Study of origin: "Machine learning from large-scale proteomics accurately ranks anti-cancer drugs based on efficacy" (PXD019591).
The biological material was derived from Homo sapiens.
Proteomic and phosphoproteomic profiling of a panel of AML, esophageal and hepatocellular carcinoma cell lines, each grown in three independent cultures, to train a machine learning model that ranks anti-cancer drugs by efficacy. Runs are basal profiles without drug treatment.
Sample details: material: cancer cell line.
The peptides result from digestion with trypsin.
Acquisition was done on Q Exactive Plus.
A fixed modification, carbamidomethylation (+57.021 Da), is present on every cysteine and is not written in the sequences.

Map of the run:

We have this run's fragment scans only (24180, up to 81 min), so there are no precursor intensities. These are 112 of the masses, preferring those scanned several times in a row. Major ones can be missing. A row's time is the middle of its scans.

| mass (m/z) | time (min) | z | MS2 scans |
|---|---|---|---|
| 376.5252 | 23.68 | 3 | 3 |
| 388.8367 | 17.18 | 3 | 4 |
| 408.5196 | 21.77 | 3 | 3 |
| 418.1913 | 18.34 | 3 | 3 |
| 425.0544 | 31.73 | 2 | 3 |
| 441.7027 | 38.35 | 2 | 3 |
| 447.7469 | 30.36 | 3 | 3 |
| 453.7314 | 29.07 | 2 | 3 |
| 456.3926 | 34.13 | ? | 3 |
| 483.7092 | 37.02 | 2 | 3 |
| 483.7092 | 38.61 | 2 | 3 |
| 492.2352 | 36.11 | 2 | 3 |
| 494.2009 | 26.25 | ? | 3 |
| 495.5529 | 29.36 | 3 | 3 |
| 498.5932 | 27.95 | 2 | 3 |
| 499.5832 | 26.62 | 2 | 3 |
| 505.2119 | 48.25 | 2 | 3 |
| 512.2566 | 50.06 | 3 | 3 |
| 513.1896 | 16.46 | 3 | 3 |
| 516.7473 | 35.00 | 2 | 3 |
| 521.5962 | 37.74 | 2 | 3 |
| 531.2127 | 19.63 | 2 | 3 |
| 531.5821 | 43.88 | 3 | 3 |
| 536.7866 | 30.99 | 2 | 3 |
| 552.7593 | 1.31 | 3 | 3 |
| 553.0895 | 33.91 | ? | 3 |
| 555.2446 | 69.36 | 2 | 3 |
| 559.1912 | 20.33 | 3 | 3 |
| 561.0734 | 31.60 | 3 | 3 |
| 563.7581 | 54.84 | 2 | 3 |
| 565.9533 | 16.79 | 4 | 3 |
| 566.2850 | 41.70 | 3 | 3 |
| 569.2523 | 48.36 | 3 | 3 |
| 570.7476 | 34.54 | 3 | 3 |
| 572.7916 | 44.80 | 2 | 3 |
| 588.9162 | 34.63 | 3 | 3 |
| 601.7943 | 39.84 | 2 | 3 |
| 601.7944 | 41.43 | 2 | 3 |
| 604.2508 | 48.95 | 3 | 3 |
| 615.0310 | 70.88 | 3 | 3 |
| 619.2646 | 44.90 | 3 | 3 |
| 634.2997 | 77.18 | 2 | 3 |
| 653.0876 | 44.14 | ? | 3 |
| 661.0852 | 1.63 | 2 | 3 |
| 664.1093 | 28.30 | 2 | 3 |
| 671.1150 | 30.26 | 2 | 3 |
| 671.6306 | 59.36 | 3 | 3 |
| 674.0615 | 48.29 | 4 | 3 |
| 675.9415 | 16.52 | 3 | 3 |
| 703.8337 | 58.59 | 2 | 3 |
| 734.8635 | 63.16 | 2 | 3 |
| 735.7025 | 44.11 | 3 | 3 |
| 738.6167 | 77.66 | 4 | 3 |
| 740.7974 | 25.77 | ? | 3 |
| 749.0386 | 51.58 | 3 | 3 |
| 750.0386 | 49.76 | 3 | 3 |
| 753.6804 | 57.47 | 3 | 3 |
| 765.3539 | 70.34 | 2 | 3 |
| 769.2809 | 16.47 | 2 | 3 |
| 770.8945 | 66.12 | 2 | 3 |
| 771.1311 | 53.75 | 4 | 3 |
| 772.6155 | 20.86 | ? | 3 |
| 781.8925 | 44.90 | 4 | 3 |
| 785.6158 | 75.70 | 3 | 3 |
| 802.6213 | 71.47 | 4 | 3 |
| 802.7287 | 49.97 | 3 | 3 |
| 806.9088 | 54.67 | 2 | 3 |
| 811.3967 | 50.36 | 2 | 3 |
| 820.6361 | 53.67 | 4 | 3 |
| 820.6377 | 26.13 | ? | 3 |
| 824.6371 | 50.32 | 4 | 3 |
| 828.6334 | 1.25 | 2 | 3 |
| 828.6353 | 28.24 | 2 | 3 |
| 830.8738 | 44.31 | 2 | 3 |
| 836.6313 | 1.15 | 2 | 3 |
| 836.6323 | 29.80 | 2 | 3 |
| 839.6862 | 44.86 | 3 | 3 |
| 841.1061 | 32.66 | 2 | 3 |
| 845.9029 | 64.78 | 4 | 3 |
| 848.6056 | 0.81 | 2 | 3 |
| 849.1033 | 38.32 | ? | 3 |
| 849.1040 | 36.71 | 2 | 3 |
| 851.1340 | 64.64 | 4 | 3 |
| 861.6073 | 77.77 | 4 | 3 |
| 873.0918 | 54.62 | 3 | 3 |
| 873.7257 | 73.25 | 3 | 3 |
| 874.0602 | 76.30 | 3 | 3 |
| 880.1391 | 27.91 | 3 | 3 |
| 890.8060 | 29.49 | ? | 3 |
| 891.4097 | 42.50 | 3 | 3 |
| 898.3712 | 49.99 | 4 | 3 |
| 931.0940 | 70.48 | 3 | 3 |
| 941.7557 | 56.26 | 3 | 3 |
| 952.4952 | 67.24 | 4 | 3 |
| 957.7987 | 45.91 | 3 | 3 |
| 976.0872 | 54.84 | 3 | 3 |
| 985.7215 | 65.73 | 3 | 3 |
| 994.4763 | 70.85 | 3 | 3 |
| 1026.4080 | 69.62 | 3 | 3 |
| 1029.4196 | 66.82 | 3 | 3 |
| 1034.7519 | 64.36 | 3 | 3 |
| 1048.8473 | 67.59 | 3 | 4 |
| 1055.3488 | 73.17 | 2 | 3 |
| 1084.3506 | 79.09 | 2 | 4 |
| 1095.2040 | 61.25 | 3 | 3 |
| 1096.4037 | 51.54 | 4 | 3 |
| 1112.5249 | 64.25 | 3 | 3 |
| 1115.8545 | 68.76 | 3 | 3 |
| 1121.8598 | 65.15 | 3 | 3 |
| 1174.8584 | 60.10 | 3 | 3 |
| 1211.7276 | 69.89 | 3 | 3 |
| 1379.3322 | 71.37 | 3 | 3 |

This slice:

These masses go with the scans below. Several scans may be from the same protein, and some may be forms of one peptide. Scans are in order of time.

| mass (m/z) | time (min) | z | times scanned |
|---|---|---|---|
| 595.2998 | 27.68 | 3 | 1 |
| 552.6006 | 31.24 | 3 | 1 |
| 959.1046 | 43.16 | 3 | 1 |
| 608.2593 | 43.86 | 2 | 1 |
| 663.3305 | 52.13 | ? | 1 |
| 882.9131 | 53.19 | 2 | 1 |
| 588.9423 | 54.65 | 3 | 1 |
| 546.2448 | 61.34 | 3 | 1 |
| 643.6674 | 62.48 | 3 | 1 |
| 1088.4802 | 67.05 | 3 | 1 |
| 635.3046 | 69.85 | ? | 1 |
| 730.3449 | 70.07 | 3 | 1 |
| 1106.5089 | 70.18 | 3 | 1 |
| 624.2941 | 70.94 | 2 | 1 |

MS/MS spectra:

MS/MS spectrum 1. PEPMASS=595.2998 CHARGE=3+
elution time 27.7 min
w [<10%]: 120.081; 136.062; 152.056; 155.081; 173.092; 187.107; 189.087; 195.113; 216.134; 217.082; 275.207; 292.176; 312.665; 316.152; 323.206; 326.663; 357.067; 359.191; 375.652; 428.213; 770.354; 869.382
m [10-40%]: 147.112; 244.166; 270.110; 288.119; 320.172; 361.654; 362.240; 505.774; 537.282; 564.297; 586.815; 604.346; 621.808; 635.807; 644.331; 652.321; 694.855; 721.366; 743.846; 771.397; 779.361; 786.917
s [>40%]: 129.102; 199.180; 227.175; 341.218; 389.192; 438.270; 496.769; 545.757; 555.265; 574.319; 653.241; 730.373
Peak identities: {"y1": 147.112, "y2": 275.207, "y3": 362.240, "y5": 574.319, "y7": 869.382, "y11++": 635.807, "y13++": 743.846, "y14++": 779.361, "b2": 227.175, "y1-H2O": 129.102, "y7-H3PO4": 771.397, "y10-H3PO4++": 537.282, "y11-H3PO4++": 586.815, "y12-H3PO4++": 644.331, "y13-H3PO4++": 694.855, "y14-H3PO4++": 730.373, "y14-H2O++": 770.354, "y15-H3PO4++": 786.917, "a2": 199.180, "internal ATD-H2O": 270.110, "internal ATD": 288.119, "internal TDV": 316.152, "internal PDSK": 428.213}
Interpretation: ILATDVSSKNT[Phospho]PDSKK
Confidence: 90%
Runners-up: ILATDVS[Phospho]SKNTPDSKK (confidence 5%)
Too few site-determining ions to place the modification firmly.
Protein: Centromere protein C (CENPC, Q03188)

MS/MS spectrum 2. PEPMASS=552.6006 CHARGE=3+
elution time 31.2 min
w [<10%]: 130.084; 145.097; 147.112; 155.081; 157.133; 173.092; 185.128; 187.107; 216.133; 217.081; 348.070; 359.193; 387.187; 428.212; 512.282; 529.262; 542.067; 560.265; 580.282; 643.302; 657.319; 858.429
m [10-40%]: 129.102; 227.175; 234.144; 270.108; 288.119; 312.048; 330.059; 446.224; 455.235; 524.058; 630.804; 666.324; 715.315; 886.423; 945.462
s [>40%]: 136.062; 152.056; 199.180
Compared with scan 1, the neutral mass is about 128.10 Da lighter. Shared peaks include that scan's b2 and y1. Moved by the same mass, divided by the ion's charge: that scan's y3 to 234.144 (y2 here), y5 to 446.224 (y4 here), y14++ to 715.315 (y13++ here).
Peak identities: {"y1": 147.112, "y2": 234.144, "y4": 446.224, "y13++": 715.315, "b2": 227.175, "y1-H2O": 129.102, "y1-NH3": 130.084, "y2-H2O": 216.133, "y4-H2O": 428.212, "y5-H3PO4": 529.262, "y6-H3PO4": 643.302, "y8-H3PO4": 858.429, "y9-H3PO4": 945.462, "y11-H3PO4++": 580.282, "y12-H3PO4++": 630.804, "y13-H3PO4++": 666.324, "a2": 199.180, "internal AT-CO": 145.097, "internal AT-H2O": 155.081, "internal LA-CO": 157.133, "internal AT": 173.092, "internal LA": 185.128, "internal VS": 187.107, "internal TD": 217.081, "internal ATD-H2O": 270.108, "internal ATD": 288.119, "internal ATDV": 387.187}
Interpretation: ILATDVSSKNT[Phospho]PDSK
Confidence: 95%
Runners-up: none close
Protein: Centromere protein C (CENPC, Q03188)

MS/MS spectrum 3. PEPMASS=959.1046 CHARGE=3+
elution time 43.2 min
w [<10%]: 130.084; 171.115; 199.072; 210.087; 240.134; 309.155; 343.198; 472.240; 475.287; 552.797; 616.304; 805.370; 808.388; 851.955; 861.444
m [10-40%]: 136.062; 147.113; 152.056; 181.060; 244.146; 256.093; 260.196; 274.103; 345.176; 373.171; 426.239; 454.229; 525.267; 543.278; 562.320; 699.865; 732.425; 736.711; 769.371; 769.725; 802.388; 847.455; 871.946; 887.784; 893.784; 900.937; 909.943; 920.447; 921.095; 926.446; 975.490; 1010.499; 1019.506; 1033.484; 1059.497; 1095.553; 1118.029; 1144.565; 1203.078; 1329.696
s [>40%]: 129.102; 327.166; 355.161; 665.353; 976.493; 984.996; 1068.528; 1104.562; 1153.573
Peak identities: {"y1": 147.113, "y2": 260.196, "y4": 475.287, "y5": 562.320, "y7": 732.425, "y8": 847.455, "y9": 976.493, "y10++": 552.797, "y12": 1329.696, "y12++": 665.353, "b3": 274.103, "b4": 373.171, "b5": 472.240, "b6": 543.278, "y1-H2O": 129.102, "y1-NH3": 130.084, "y13-H3PO4++": 699.865, "y16-H3PO4++": 871.946, "y18-H3PO4++": 984.996, "y20-H3PO4++": 1118.029, "y22-H3PO4++": 1203.078, "b2-H2O": 199.072, "b3-H2O": 256.093, "b4-H2O": 355.161, "b5-H2O": 454.229, "b6-H2O": 525.267, "a4": 345.176, "prec-H3PO4+++": 926.446, "internal SGVV": 343.198}
Interpretation: ESGVVAVS[Phospho]PEKSES[Phospho]PQKEDGLSSQLK
Confidence: 90%
Runners-up: ESGVVAVS[Phospho]PEKS[Phospho]ESPQKEDGLSSQLK (confidence 5%)
Too few site-determining ions to place the modification firmly.
Protein: Msx2-interacting protein (SPEN, Q96T58)

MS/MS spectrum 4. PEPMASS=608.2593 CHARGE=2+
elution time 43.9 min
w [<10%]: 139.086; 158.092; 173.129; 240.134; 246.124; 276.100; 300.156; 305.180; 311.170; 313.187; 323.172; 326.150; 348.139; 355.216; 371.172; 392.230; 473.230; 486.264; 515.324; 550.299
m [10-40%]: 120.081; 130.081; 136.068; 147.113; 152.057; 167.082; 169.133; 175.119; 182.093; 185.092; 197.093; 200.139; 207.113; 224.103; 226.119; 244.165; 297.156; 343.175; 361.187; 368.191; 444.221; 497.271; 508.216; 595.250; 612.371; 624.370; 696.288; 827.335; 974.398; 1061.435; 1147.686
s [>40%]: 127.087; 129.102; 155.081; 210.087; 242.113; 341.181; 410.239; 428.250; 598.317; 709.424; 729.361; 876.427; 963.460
Peak identities: {"y1": 147.113, "y2": 244.165, "y4": 508.216, "y5": 595.250, "y6": 696.288, "y7": 827.335, "y8": 974.398, "y9": 1061.435, "b2": 155.081, "b3": 242.113, "y1-H2O": 129.102, "y3-H3PO4": 313.187, "y4-H3PO4": 410.239, "y5-H3PO4": 497.271, "y6-H3PO4": 598.317, "y7-H3PO4": 729.361, "y8-H3PO4": 876.427, "y9-H3PO4": 963.460, "b3-H2O": 224.103, "b4-H2O": 371.172, "a2": 127.087, "internal PS-H2O": 167.082, "internal PS": 185.092, "imm. F": 120.081}
Interpretation: GPSFMTSPS[Phospho]PK
Confidence: 90%
Runners-up: GPSFMTS[Phospho]PSPK (confidence 10%)
Too few site-determining ions to place the modification firmly.
Protein: Claspin (CLSPN, Q9HAW4)

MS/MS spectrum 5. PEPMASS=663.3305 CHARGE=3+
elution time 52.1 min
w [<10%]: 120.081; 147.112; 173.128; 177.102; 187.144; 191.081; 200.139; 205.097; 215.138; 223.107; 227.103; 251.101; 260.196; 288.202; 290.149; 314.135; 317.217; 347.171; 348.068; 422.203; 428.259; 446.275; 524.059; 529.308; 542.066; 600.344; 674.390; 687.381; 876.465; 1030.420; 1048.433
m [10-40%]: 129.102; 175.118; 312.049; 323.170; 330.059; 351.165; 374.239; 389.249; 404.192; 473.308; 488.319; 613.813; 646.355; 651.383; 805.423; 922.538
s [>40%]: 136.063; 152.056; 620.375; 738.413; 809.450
Peak identities: {"y1": 175.118, "y2": 288.202, "y3": 389.249, "y4": 488.319, "y5": 651.383, "y6": 738.413, "y7": 809.450, "y8": 922.538, "b2": 200.139, "b10-H2O": 1048.433, "internal PES": 314.135}
Interpretation: AKS[Phospho]PTPESSTIASYVTLR
Confidence: 45%
Runners-up: AKSPT[Phospho]PESSTIASYVTLR (confidence 35%); AKSPTPES[Phospho]STIASYVTLR (confidence 15%)
Too few site-determining ions to place the modification firmly.
Protein: Pleckstrin homology domain-containing family A member 5 (PLEKHA5, Q9HAU0)

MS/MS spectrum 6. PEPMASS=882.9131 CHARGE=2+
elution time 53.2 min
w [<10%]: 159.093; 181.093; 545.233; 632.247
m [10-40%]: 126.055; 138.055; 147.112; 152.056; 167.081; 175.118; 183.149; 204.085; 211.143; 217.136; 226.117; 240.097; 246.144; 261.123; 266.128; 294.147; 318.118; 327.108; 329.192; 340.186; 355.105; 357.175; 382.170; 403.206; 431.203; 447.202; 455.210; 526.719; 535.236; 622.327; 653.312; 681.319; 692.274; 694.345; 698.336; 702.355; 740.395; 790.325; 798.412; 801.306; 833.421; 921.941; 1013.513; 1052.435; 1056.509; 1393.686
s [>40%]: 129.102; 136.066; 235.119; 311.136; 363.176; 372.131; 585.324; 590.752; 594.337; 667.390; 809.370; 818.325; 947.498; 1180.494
Peak identities: {"y2": 246.144, "y5": 585.324, "y8": 947.498, "y11": 1393.686, "b2": 372.131, "b4": 632.247, "b5": 818.325, "b7": 1052.435, "b7++": 526.719, "b8": 1180.494, "b8++": 590.752, "y3-H2O": 357.175, "y7-NH3": 833.421, "b2-NH3": 355.105, "b5-NH3": 801.306, "a5": 790.325, "internal PIE": 340.186, "internal PHQ": 363.176, "internal PYW": 447.202, "internal PHQPIE": 702.355, "internal PYWPHQ": 809.370, "imm. W": 159.093}
Interpretation: KY[Phospho]PYWPHQPIENL
Confidence: 99%
Runners-up: none close
Protein: ATP synthase peripheral stalk subunit d, mitochondrial (ATP5PD, O75947)

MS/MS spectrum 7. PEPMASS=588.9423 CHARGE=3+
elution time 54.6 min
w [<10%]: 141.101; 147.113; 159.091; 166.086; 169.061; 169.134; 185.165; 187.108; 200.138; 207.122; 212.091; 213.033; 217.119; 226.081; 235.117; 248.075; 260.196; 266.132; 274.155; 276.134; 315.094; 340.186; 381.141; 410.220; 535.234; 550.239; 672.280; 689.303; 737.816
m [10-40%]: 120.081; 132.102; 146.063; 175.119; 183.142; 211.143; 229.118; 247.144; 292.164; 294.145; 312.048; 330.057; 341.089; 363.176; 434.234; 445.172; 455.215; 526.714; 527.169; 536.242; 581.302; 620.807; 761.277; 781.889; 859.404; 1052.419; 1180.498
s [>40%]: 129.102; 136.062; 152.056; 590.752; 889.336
Same neutral mass as scan 6, in a different charge state. A modification may sit on another residue here, which would move the fragments between the two sites. Recurring here: that scan's b7, b7++, b8 and b8++.
Peak identities: {"y1": 132.102, "b2": 292.164, "b7": 1052.419, "b7++": 526.714, "b8": 1180.498, "b8++": 590.752, "y2-NH3": 229.118, "b2-H2O": 274.155, "imm. W": 159.091}
Interpretation: KYPY[Phospho]WPHQPIENL
Confidence: 90%
Runners-up: none close
Protein: ATP synthase peripheral stalk subunit d, mitochondrial (ATP5PD, O75947)

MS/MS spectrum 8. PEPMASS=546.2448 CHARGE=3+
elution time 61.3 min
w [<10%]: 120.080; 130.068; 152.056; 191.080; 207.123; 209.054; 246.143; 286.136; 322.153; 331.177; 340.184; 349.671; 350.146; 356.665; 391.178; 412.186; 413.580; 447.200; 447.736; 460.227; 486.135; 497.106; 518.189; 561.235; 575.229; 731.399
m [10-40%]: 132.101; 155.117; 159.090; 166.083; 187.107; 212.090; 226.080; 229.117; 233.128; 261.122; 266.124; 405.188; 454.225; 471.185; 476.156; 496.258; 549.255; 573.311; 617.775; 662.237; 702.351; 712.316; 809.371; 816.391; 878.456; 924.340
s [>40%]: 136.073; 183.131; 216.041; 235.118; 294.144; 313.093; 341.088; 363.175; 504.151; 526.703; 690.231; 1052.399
Compared with scan 7, the neutral mass is about 128.09 Da lighter. The peaks in common include scan 7's y1. Shifted by that mass, divided by the ion's charge: scan 7's b7 to 924.340 (b6 here), b8 to 1052.399 (b7 here), b8++ to 526.703 (b7++ here).
Peak identities: {"y1": 132.101, "y2": 246.143, "b2": 341.088, "b3": 504.151, "b4": 690.231, "b6": 924.340, "b7": 1052.399, "b7++": 526.703, "b8++": 575.229, "y2-NH3": 229.117, "b7-NH3++": 518.189, "a1": 216.041, "a2": 313.093, "a3": 476.156, "a4": 662.237, "internal PH-CO": 207.123, "internal PY-CO": 233.128, "internal PH": 235.118, "internal PY": 261.122, "internal HQ": 266.124, "internal YW-CO": 322.153, "internal PIE": 340.184, "internal YW": 350.146, "internal PHQ": 363.175, "internal PYW": 447.200, "internal PIEN": 454.225, "internal PHQP": 460.227, "internal WPHQ": 549.255, "internal PHQPI": 573.311, "internal PHQPIE": 702.351, "internal PYWPHQ": 809.371, "imm. Y": 136.073, "imm. W": 159.090}
Interpretation: Y[Phospho]PYWPHQPIENL
Confidence: 75%
Runners-up: YPY[Phospho]WPHQPIENL (confidence 25%)
Too few site-determining ions to place the modification firmly.
Protein: ATP synthase peripheral stalk subunit d, mitochondrial (ATP5PD, O75947)

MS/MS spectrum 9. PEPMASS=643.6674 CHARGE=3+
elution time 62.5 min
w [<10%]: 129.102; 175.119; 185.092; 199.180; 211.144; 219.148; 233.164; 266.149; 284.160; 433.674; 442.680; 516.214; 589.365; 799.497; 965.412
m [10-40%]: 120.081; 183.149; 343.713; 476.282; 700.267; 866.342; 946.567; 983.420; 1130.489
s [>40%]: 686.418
Peak identities: {"y1": 175.119, "y4": 476.282, "y5": 589.365, "y6": 686.418, "y6++": 343.713, "y7": 799.497, "y8": 946.567, "b6": 700.267, "b8++": 442.680, "b9": 983.420, "b10": 1130.489, "b8-H2O": 866.342, "b8-H2O++": 433.674, "b9-H2O": 965.412, "internal IP-CO": 183.149, "internal PS": 185.092, "internal IP": 211.144, "internal VPS-H2O": 266.149, "internal VPS": 284.160, "imm. F": 120.081}
Interpretation: GDKGY[Phospho]VPSVFIPISTIR
Confidence: 99%
Runners-up: none close
Protein: Signal transducer and activator of transcription 4 (STAT4, Q14765)

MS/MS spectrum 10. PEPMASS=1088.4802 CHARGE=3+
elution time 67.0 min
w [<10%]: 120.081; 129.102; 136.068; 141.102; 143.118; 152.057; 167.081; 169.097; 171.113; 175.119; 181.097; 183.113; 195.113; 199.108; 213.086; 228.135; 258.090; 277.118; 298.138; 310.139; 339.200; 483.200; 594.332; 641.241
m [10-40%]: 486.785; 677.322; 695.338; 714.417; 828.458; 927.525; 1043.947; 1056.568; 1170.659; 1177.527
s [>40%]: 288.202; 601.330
Peak identities: {"y1": 175.119, "y2": 288.202, "y5": 601.330, "y6": 714.417, "y7": 828.458, "y8": 927.525, "y9": 1056.568, "y17++": 1043.947, "b2": 171.113, "b3": 228.135, "b8": 695.338, "b13": 1177.527, "b8-H2O": 677.322, "a2": 143.118, "internal PA-CO": 141.102, "internal PA": 169.097, "internal PT-H2O": 181.097, "internal PP": 195.113, "internal PT": 199.108, "internal PD": 213.086, "internal PC": 258.090, "internal FE": 277.118, "internal PDP": 310.139, "internal PAPCG": 483.200, "imm. F": 120.081}
Interpretation: GLGSPDPAPCGPAPPDS[Phospho]EDYFEVNIPTDLR
Confidence: 55%
Runners-up: GLGSPDPAPCGPAPPDSEDY[Phospho]FEVNIPTDLR (confidence 35%)
Too few site-determining ions to place the modification firmly.
Protein: Isoform 4 of B-cell scaffold protein with ankyrin repeats (BANK1, Q8NDB2-4)

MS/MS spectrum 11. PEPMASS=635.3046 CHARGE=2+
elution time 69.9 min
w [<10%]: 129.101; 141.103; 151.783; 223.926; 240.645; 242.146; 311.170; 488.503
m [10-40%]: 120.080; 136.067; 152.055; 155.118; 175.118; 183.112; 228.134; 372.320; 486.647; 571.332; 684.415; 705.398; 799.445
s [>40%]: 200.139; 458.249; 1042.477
Peak identities: {"y1": 175.118, "y3": 458.249, "y4": 571.332, "y5": 684.415, "y6": 799.445, "y7": 1042.477, "b2": 228.134, "a2": 200.139}
Interpretation: NIY[Phospho]DILPWR
Confidence: 99%
Runners-up: none close
Protein: Lymphocyte transmembrane adapter 1 (LAX1, Q8IWV1)

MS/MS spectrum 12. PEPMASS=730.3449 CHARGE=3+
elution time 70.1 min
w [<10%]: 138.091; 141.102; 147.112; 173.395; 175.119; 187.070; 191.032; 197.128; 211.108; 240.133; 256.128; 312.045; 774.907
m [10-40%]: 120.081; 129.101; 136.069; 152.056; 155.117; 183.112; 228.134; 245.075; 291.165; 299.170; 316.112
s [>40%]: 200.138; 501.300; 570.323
Peak identities: {"y1": 147.112, "y3": 291.165, "y5": 501.300, "b2": 228.134, "b3": 299.170, "y1-H2O": 129.101, "y6-H3PO4": 570.323, "y14-H3PO4++": 774.907, "b2-NH3": 211.108, "a2": 200.138, "internal AD": 187.070, "internal DE": 245.075, "internal ADE": 316.112}
Interpretation: NLADEIESYMNLKS[Phospho]PLGSK
Confidence: 85%
Runners-up: none close
Protein: DENN domain-containing protein 4C (DENND4C, Q5VZ89)

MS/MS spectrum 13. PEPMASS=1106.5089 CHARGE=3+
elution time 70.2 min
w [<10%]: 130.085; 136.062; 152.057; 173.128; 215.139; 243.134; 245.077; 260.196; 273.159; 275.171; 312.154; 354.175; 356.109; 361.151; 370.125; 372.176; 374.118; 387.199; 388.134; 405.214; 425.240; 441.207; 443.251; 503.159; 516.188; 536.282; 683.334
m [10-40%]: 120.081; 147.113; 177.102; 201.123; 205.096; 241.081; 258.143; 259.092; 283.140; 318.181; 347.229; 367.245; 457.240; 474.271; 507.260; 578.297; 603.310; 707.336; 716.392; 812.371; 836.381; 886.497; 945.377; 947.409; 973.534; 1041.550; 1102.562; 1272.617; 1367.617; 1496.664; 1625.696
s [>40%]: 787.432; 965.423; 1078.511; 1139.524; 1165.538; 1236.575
Peak identities: {"y1": 147.113, "y2": 260.196, "y3": 347.229, "y4": 507.260, "y5": 578.297, "y6": 707.336, "y6++": 354.175, "y7": 836.381, "y8": 965.423, "y9": 1078.511, "y10": 1165.538, "y12": 1367.617, "y13": 1496.664, "y14": 1625.696, "b2": 205.096, "b3": 318.181, "b4": 405.214, "b11": 1139.524, "b12": 1236.575, "y1-NH3": 130.085, "y8-H2O": 947.409, "b4-H2O": 387.199, "b11-H3PO4": 1041.550, "a2": 177.102, "internal LS-CO": 173.128, "internal LS": 201.123, "internal LE-CO": 215.139, "internal EE-H2O": 241.081, "internal LE": 243.134, "internal EE": 259.092, "internal PAN": 283.140, "internal CSL": 361.151, "internal PLR": 367.245, "internal EEE-H2O": 370.125, "internal LEE": 372.176, "internal EEE": 388.134, "internal PANAS": 441.207, "imm. F": 120.081}
Interpretation: GFLSSGGS[Phospho]PLRPANASLEEMASLEEEACSLK
Confidence: 75%
Runners-up: GFLSS[Phospho]GGSPLRPANASLEEMASLEEEACSLK (confidence 20%)
Too few site-determining ions to place the modification firmly.
Protein: 3'-5' RNA nuclease TATDN2 (TATDN2, Q93075)

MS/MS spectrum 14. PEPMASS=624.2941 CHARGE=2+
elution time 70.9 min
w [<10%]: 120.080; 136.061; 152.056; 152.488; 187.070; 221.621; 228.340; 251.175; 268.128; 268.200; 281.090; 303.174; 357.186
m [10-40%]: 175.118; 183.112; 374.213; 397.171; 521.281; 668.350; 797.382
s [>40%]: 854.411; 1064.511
Peak identities: {"y1": 175.118, "y2": 303.174, "y3": 374.213, "y4": 521.281, "y5": 668.350, "y6": 797.382, "y7": 854.411, "b2": 281.090, "y3-NH3": 357.186, "b2-H3PO4": 183.112, "internal GE": 187.070, "imm. F": 120.080}
Interpretation: LS[Phospho]LGEFFAQR
Confidence: 99%
Runners-up: none close
Protein: Centrosomal protein of 192 kDa (CEP192, Q8TEP8)

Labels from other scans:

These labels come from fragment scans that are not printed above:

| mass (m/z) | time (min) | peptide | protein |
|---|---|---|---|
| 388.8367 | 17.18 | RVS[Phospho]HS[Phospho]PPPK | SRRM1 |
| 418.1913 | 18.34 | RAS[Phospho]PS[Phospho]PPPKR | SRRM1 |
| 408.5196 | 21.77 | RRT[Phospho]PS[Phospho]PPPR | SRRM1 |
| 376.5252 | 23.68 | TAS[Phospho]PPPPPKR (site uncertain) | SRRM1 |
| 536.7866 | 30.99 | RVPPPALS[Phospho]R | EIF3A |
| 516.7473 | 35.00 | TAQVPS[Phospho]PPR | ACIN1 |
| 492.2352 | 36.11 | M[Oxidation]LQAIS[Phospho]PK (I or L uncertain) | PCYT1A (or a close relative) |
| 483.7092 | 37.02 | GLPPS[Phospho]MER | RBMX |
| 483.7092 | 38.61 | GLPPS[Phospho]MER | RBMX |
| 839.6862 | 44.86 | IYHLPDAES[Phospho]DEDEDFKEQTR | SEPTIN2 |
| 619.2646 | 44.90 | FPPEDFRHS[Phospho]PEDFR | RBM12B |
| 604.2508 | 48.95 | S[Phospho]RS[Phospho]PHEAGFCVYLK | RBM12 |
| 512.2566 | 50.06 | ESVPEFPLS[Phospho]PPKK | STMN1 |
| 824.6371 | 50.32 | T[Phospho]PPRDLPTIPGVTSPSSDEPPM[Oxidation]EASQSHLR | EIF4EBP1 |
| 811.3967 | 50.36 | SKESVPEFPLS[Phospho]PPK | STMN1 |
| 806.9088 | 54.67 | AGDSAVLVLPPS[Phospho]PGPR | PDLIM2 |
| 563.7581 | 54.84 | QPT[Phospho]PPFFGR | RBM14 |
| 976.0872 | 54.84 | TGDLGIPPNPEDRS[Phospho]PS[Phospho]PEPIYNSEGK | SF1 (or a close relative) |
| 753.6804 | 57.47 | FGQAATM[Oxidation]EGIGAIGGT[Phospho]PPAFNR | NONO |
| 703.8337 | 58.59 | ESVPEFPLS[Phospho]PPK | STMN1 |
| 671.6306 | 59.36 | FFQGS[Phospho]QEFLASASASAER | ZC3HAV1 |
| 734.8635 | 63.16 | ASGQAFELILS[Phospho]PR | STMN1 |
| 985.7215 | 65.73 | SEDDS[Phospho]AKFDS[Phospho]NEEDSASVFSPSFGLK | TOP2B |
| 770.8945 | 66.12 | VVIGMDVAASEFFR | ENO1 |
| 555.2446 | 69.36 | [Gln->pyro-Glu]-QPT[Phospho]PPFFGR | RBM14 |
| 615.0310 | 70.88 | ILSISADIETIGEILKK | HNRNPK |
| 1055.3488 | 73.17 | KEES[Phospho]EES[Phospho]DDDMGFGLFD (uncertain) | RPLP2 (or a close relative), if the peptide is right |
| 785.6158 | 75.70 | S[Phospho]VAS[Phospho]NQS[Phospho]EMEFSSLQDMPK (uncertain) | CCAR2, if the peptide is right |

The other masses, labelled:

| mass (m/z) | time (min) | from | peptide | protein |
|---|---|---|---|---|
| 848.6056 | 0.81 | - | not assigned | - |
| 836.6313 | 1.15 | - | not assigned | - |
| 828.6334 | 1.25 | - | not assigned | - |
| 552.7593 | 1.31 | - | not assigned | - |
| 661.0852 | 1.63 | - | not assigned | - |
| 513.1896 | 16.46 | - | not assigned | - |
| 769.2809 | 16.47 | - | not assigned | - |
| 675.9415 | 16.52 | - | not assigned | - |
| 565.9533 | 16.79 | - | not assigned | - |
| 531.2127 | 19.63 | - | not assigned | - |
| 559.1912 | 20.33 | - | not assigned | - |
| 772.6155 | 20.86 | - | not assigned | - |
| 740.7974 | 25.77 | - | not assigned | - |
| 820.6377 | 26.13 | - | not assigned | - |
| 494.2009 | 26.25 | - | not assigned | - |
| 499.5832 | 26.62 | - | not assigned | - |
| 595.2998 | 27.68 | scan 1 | ILATDVSSKNT[Phospho]PDSKK (site uncertain) | CENPC |
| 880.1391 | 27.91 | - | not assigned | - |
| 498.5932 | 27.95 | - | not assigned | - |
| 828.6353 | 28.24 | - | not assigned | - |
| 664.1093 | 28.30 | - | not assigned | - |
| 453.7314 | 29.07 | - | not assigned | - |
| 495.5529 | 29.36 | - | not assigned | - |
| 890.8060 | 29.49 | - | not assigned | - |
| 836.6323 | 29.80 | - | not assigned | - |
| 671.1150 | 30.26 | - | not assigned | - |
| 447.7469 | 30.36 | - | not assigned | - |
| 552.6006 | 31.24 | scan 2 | ILATDVSSKNT[Phospho]PDSK | CENPC |
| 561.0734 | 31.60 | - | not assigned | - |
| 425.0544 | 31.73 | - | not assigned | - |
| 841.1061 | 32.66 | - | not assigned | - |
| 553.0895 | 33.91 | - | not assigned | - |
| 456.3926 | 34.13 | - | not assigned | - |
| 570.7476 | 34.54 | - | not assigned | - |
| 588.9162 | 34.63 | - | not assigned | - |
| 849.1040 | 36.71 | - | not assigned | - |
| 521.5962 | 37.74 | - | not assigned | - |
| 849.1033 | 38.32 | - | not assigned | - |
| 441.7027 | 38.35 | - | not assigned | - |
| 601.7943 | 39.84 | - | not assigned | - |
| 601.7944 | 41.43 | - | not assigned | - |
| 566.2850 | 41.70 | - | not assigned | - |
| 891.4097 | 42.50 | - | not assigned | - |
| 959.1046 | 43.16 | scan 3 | ESGVVAVS[Phospho]PEKSES[Phospho]PQKEDGLSSQLK (site uncertain) | SPEN |
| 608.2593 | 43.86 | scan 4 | GPSFMTSPS[Phospho]PK (site uncertain) | CLSPN |
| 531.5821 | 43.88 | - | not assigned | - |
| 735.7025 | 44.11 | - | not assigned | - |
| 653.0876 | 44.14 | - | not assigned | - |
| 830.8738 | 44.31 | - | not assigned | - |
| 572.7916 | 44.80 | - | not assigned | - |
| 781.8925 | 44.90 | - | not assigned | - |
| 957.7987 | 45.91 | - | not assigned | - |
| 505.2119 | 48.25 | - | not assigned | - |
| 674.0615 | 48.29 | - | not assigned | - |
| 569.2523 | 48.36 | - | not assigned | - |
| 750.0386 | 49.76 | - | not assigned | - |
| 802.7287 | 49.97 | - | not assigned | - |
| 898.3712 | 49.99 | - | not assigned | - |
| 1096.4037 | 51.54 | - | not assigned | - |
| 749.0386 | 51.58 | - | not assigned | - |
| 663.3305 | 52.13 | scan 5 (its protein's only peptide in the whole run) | AKS[Phospho]PTPESSTIASYVTLR (site uncertain) | PLEKHA5 (rests on one peptide) |
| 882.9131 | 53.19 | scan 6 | KY[Phospho]PYWPHQPIENL | ATP5PD |
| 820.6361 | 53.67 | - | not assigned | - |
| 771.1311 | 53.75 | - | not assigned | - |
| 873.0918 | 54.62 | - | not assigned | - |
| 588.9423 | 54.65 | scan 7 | KYPY[Phospho]WPHQPIENL | ATP5PD |
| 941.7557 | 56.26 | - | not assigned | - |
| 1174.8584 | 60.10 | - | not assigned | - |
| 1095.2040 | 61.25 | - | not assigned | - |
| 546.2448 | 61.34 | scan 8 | Y[Phospho]PYWPHQPIENL (site uncertain) | ATP5PD |
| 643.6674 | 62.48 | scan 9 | GDKGY[Phospho]VPSVFIPISTIR | STAT4 |
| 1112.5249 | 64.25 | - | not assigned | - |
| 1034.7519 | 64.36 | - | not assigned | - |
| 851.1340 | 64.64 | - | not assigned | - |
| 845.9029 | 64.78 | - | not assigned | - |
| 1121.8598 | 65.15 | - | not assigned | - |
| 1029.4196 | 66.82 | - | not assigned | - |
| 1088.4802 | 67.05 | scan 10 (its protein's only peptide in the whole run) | GLGSPDPAPCGPAPPDS[Phospho]EDYFEVNIPTDLR (site uncertain) | BANK1 (rests on one peptide) |
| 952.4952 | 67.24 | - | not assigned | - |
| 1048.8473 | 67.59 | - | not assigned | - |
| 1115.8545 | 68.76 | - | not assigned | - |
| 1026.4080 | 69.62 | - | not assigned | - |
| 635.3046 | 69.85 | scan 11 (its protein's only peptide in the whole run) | NIY[Phospho]DILPWR | LAX1 (rests on one peptide) |
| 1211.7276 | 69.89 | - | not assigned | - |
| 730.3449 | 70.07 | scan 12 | NLADEIESYMNLKS[Phospho]PLGSK | DENND4C |
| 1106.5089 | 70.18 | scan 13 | GFLSSGGS[Phospho]PLRPANASLEEMASLEEEACSLK (site uncertain) | TATDN2 |
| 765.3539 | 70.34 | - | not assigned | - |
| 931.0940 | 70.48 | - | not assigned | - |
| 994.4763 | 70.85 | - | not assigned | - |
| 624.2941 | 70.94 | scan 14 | LS[Phospho]LGEFFAQR | CEP192 |
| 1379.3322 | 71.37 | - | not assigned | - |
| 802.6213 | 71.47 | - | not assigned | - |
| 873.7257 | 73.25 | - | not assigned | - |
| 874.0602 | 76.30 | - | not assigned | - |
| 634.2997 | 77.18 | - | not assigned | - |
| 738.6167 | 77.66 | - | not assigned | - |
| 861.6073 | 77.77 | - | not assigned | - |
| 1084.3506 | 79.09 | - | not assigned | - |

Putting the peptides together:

- Scans 1 and 2: 2 peptides of Centromere protein C (CENPC, Q03188). These scans cover residues 120-135 of its 943 residues.
- Scans 6, 7 and 8: 2 peptides of ATP synthase peripheral stalk subunit d, mitochondrial (ATP5PD, O75947). These scans cover residues 149-161 of its 161 residues.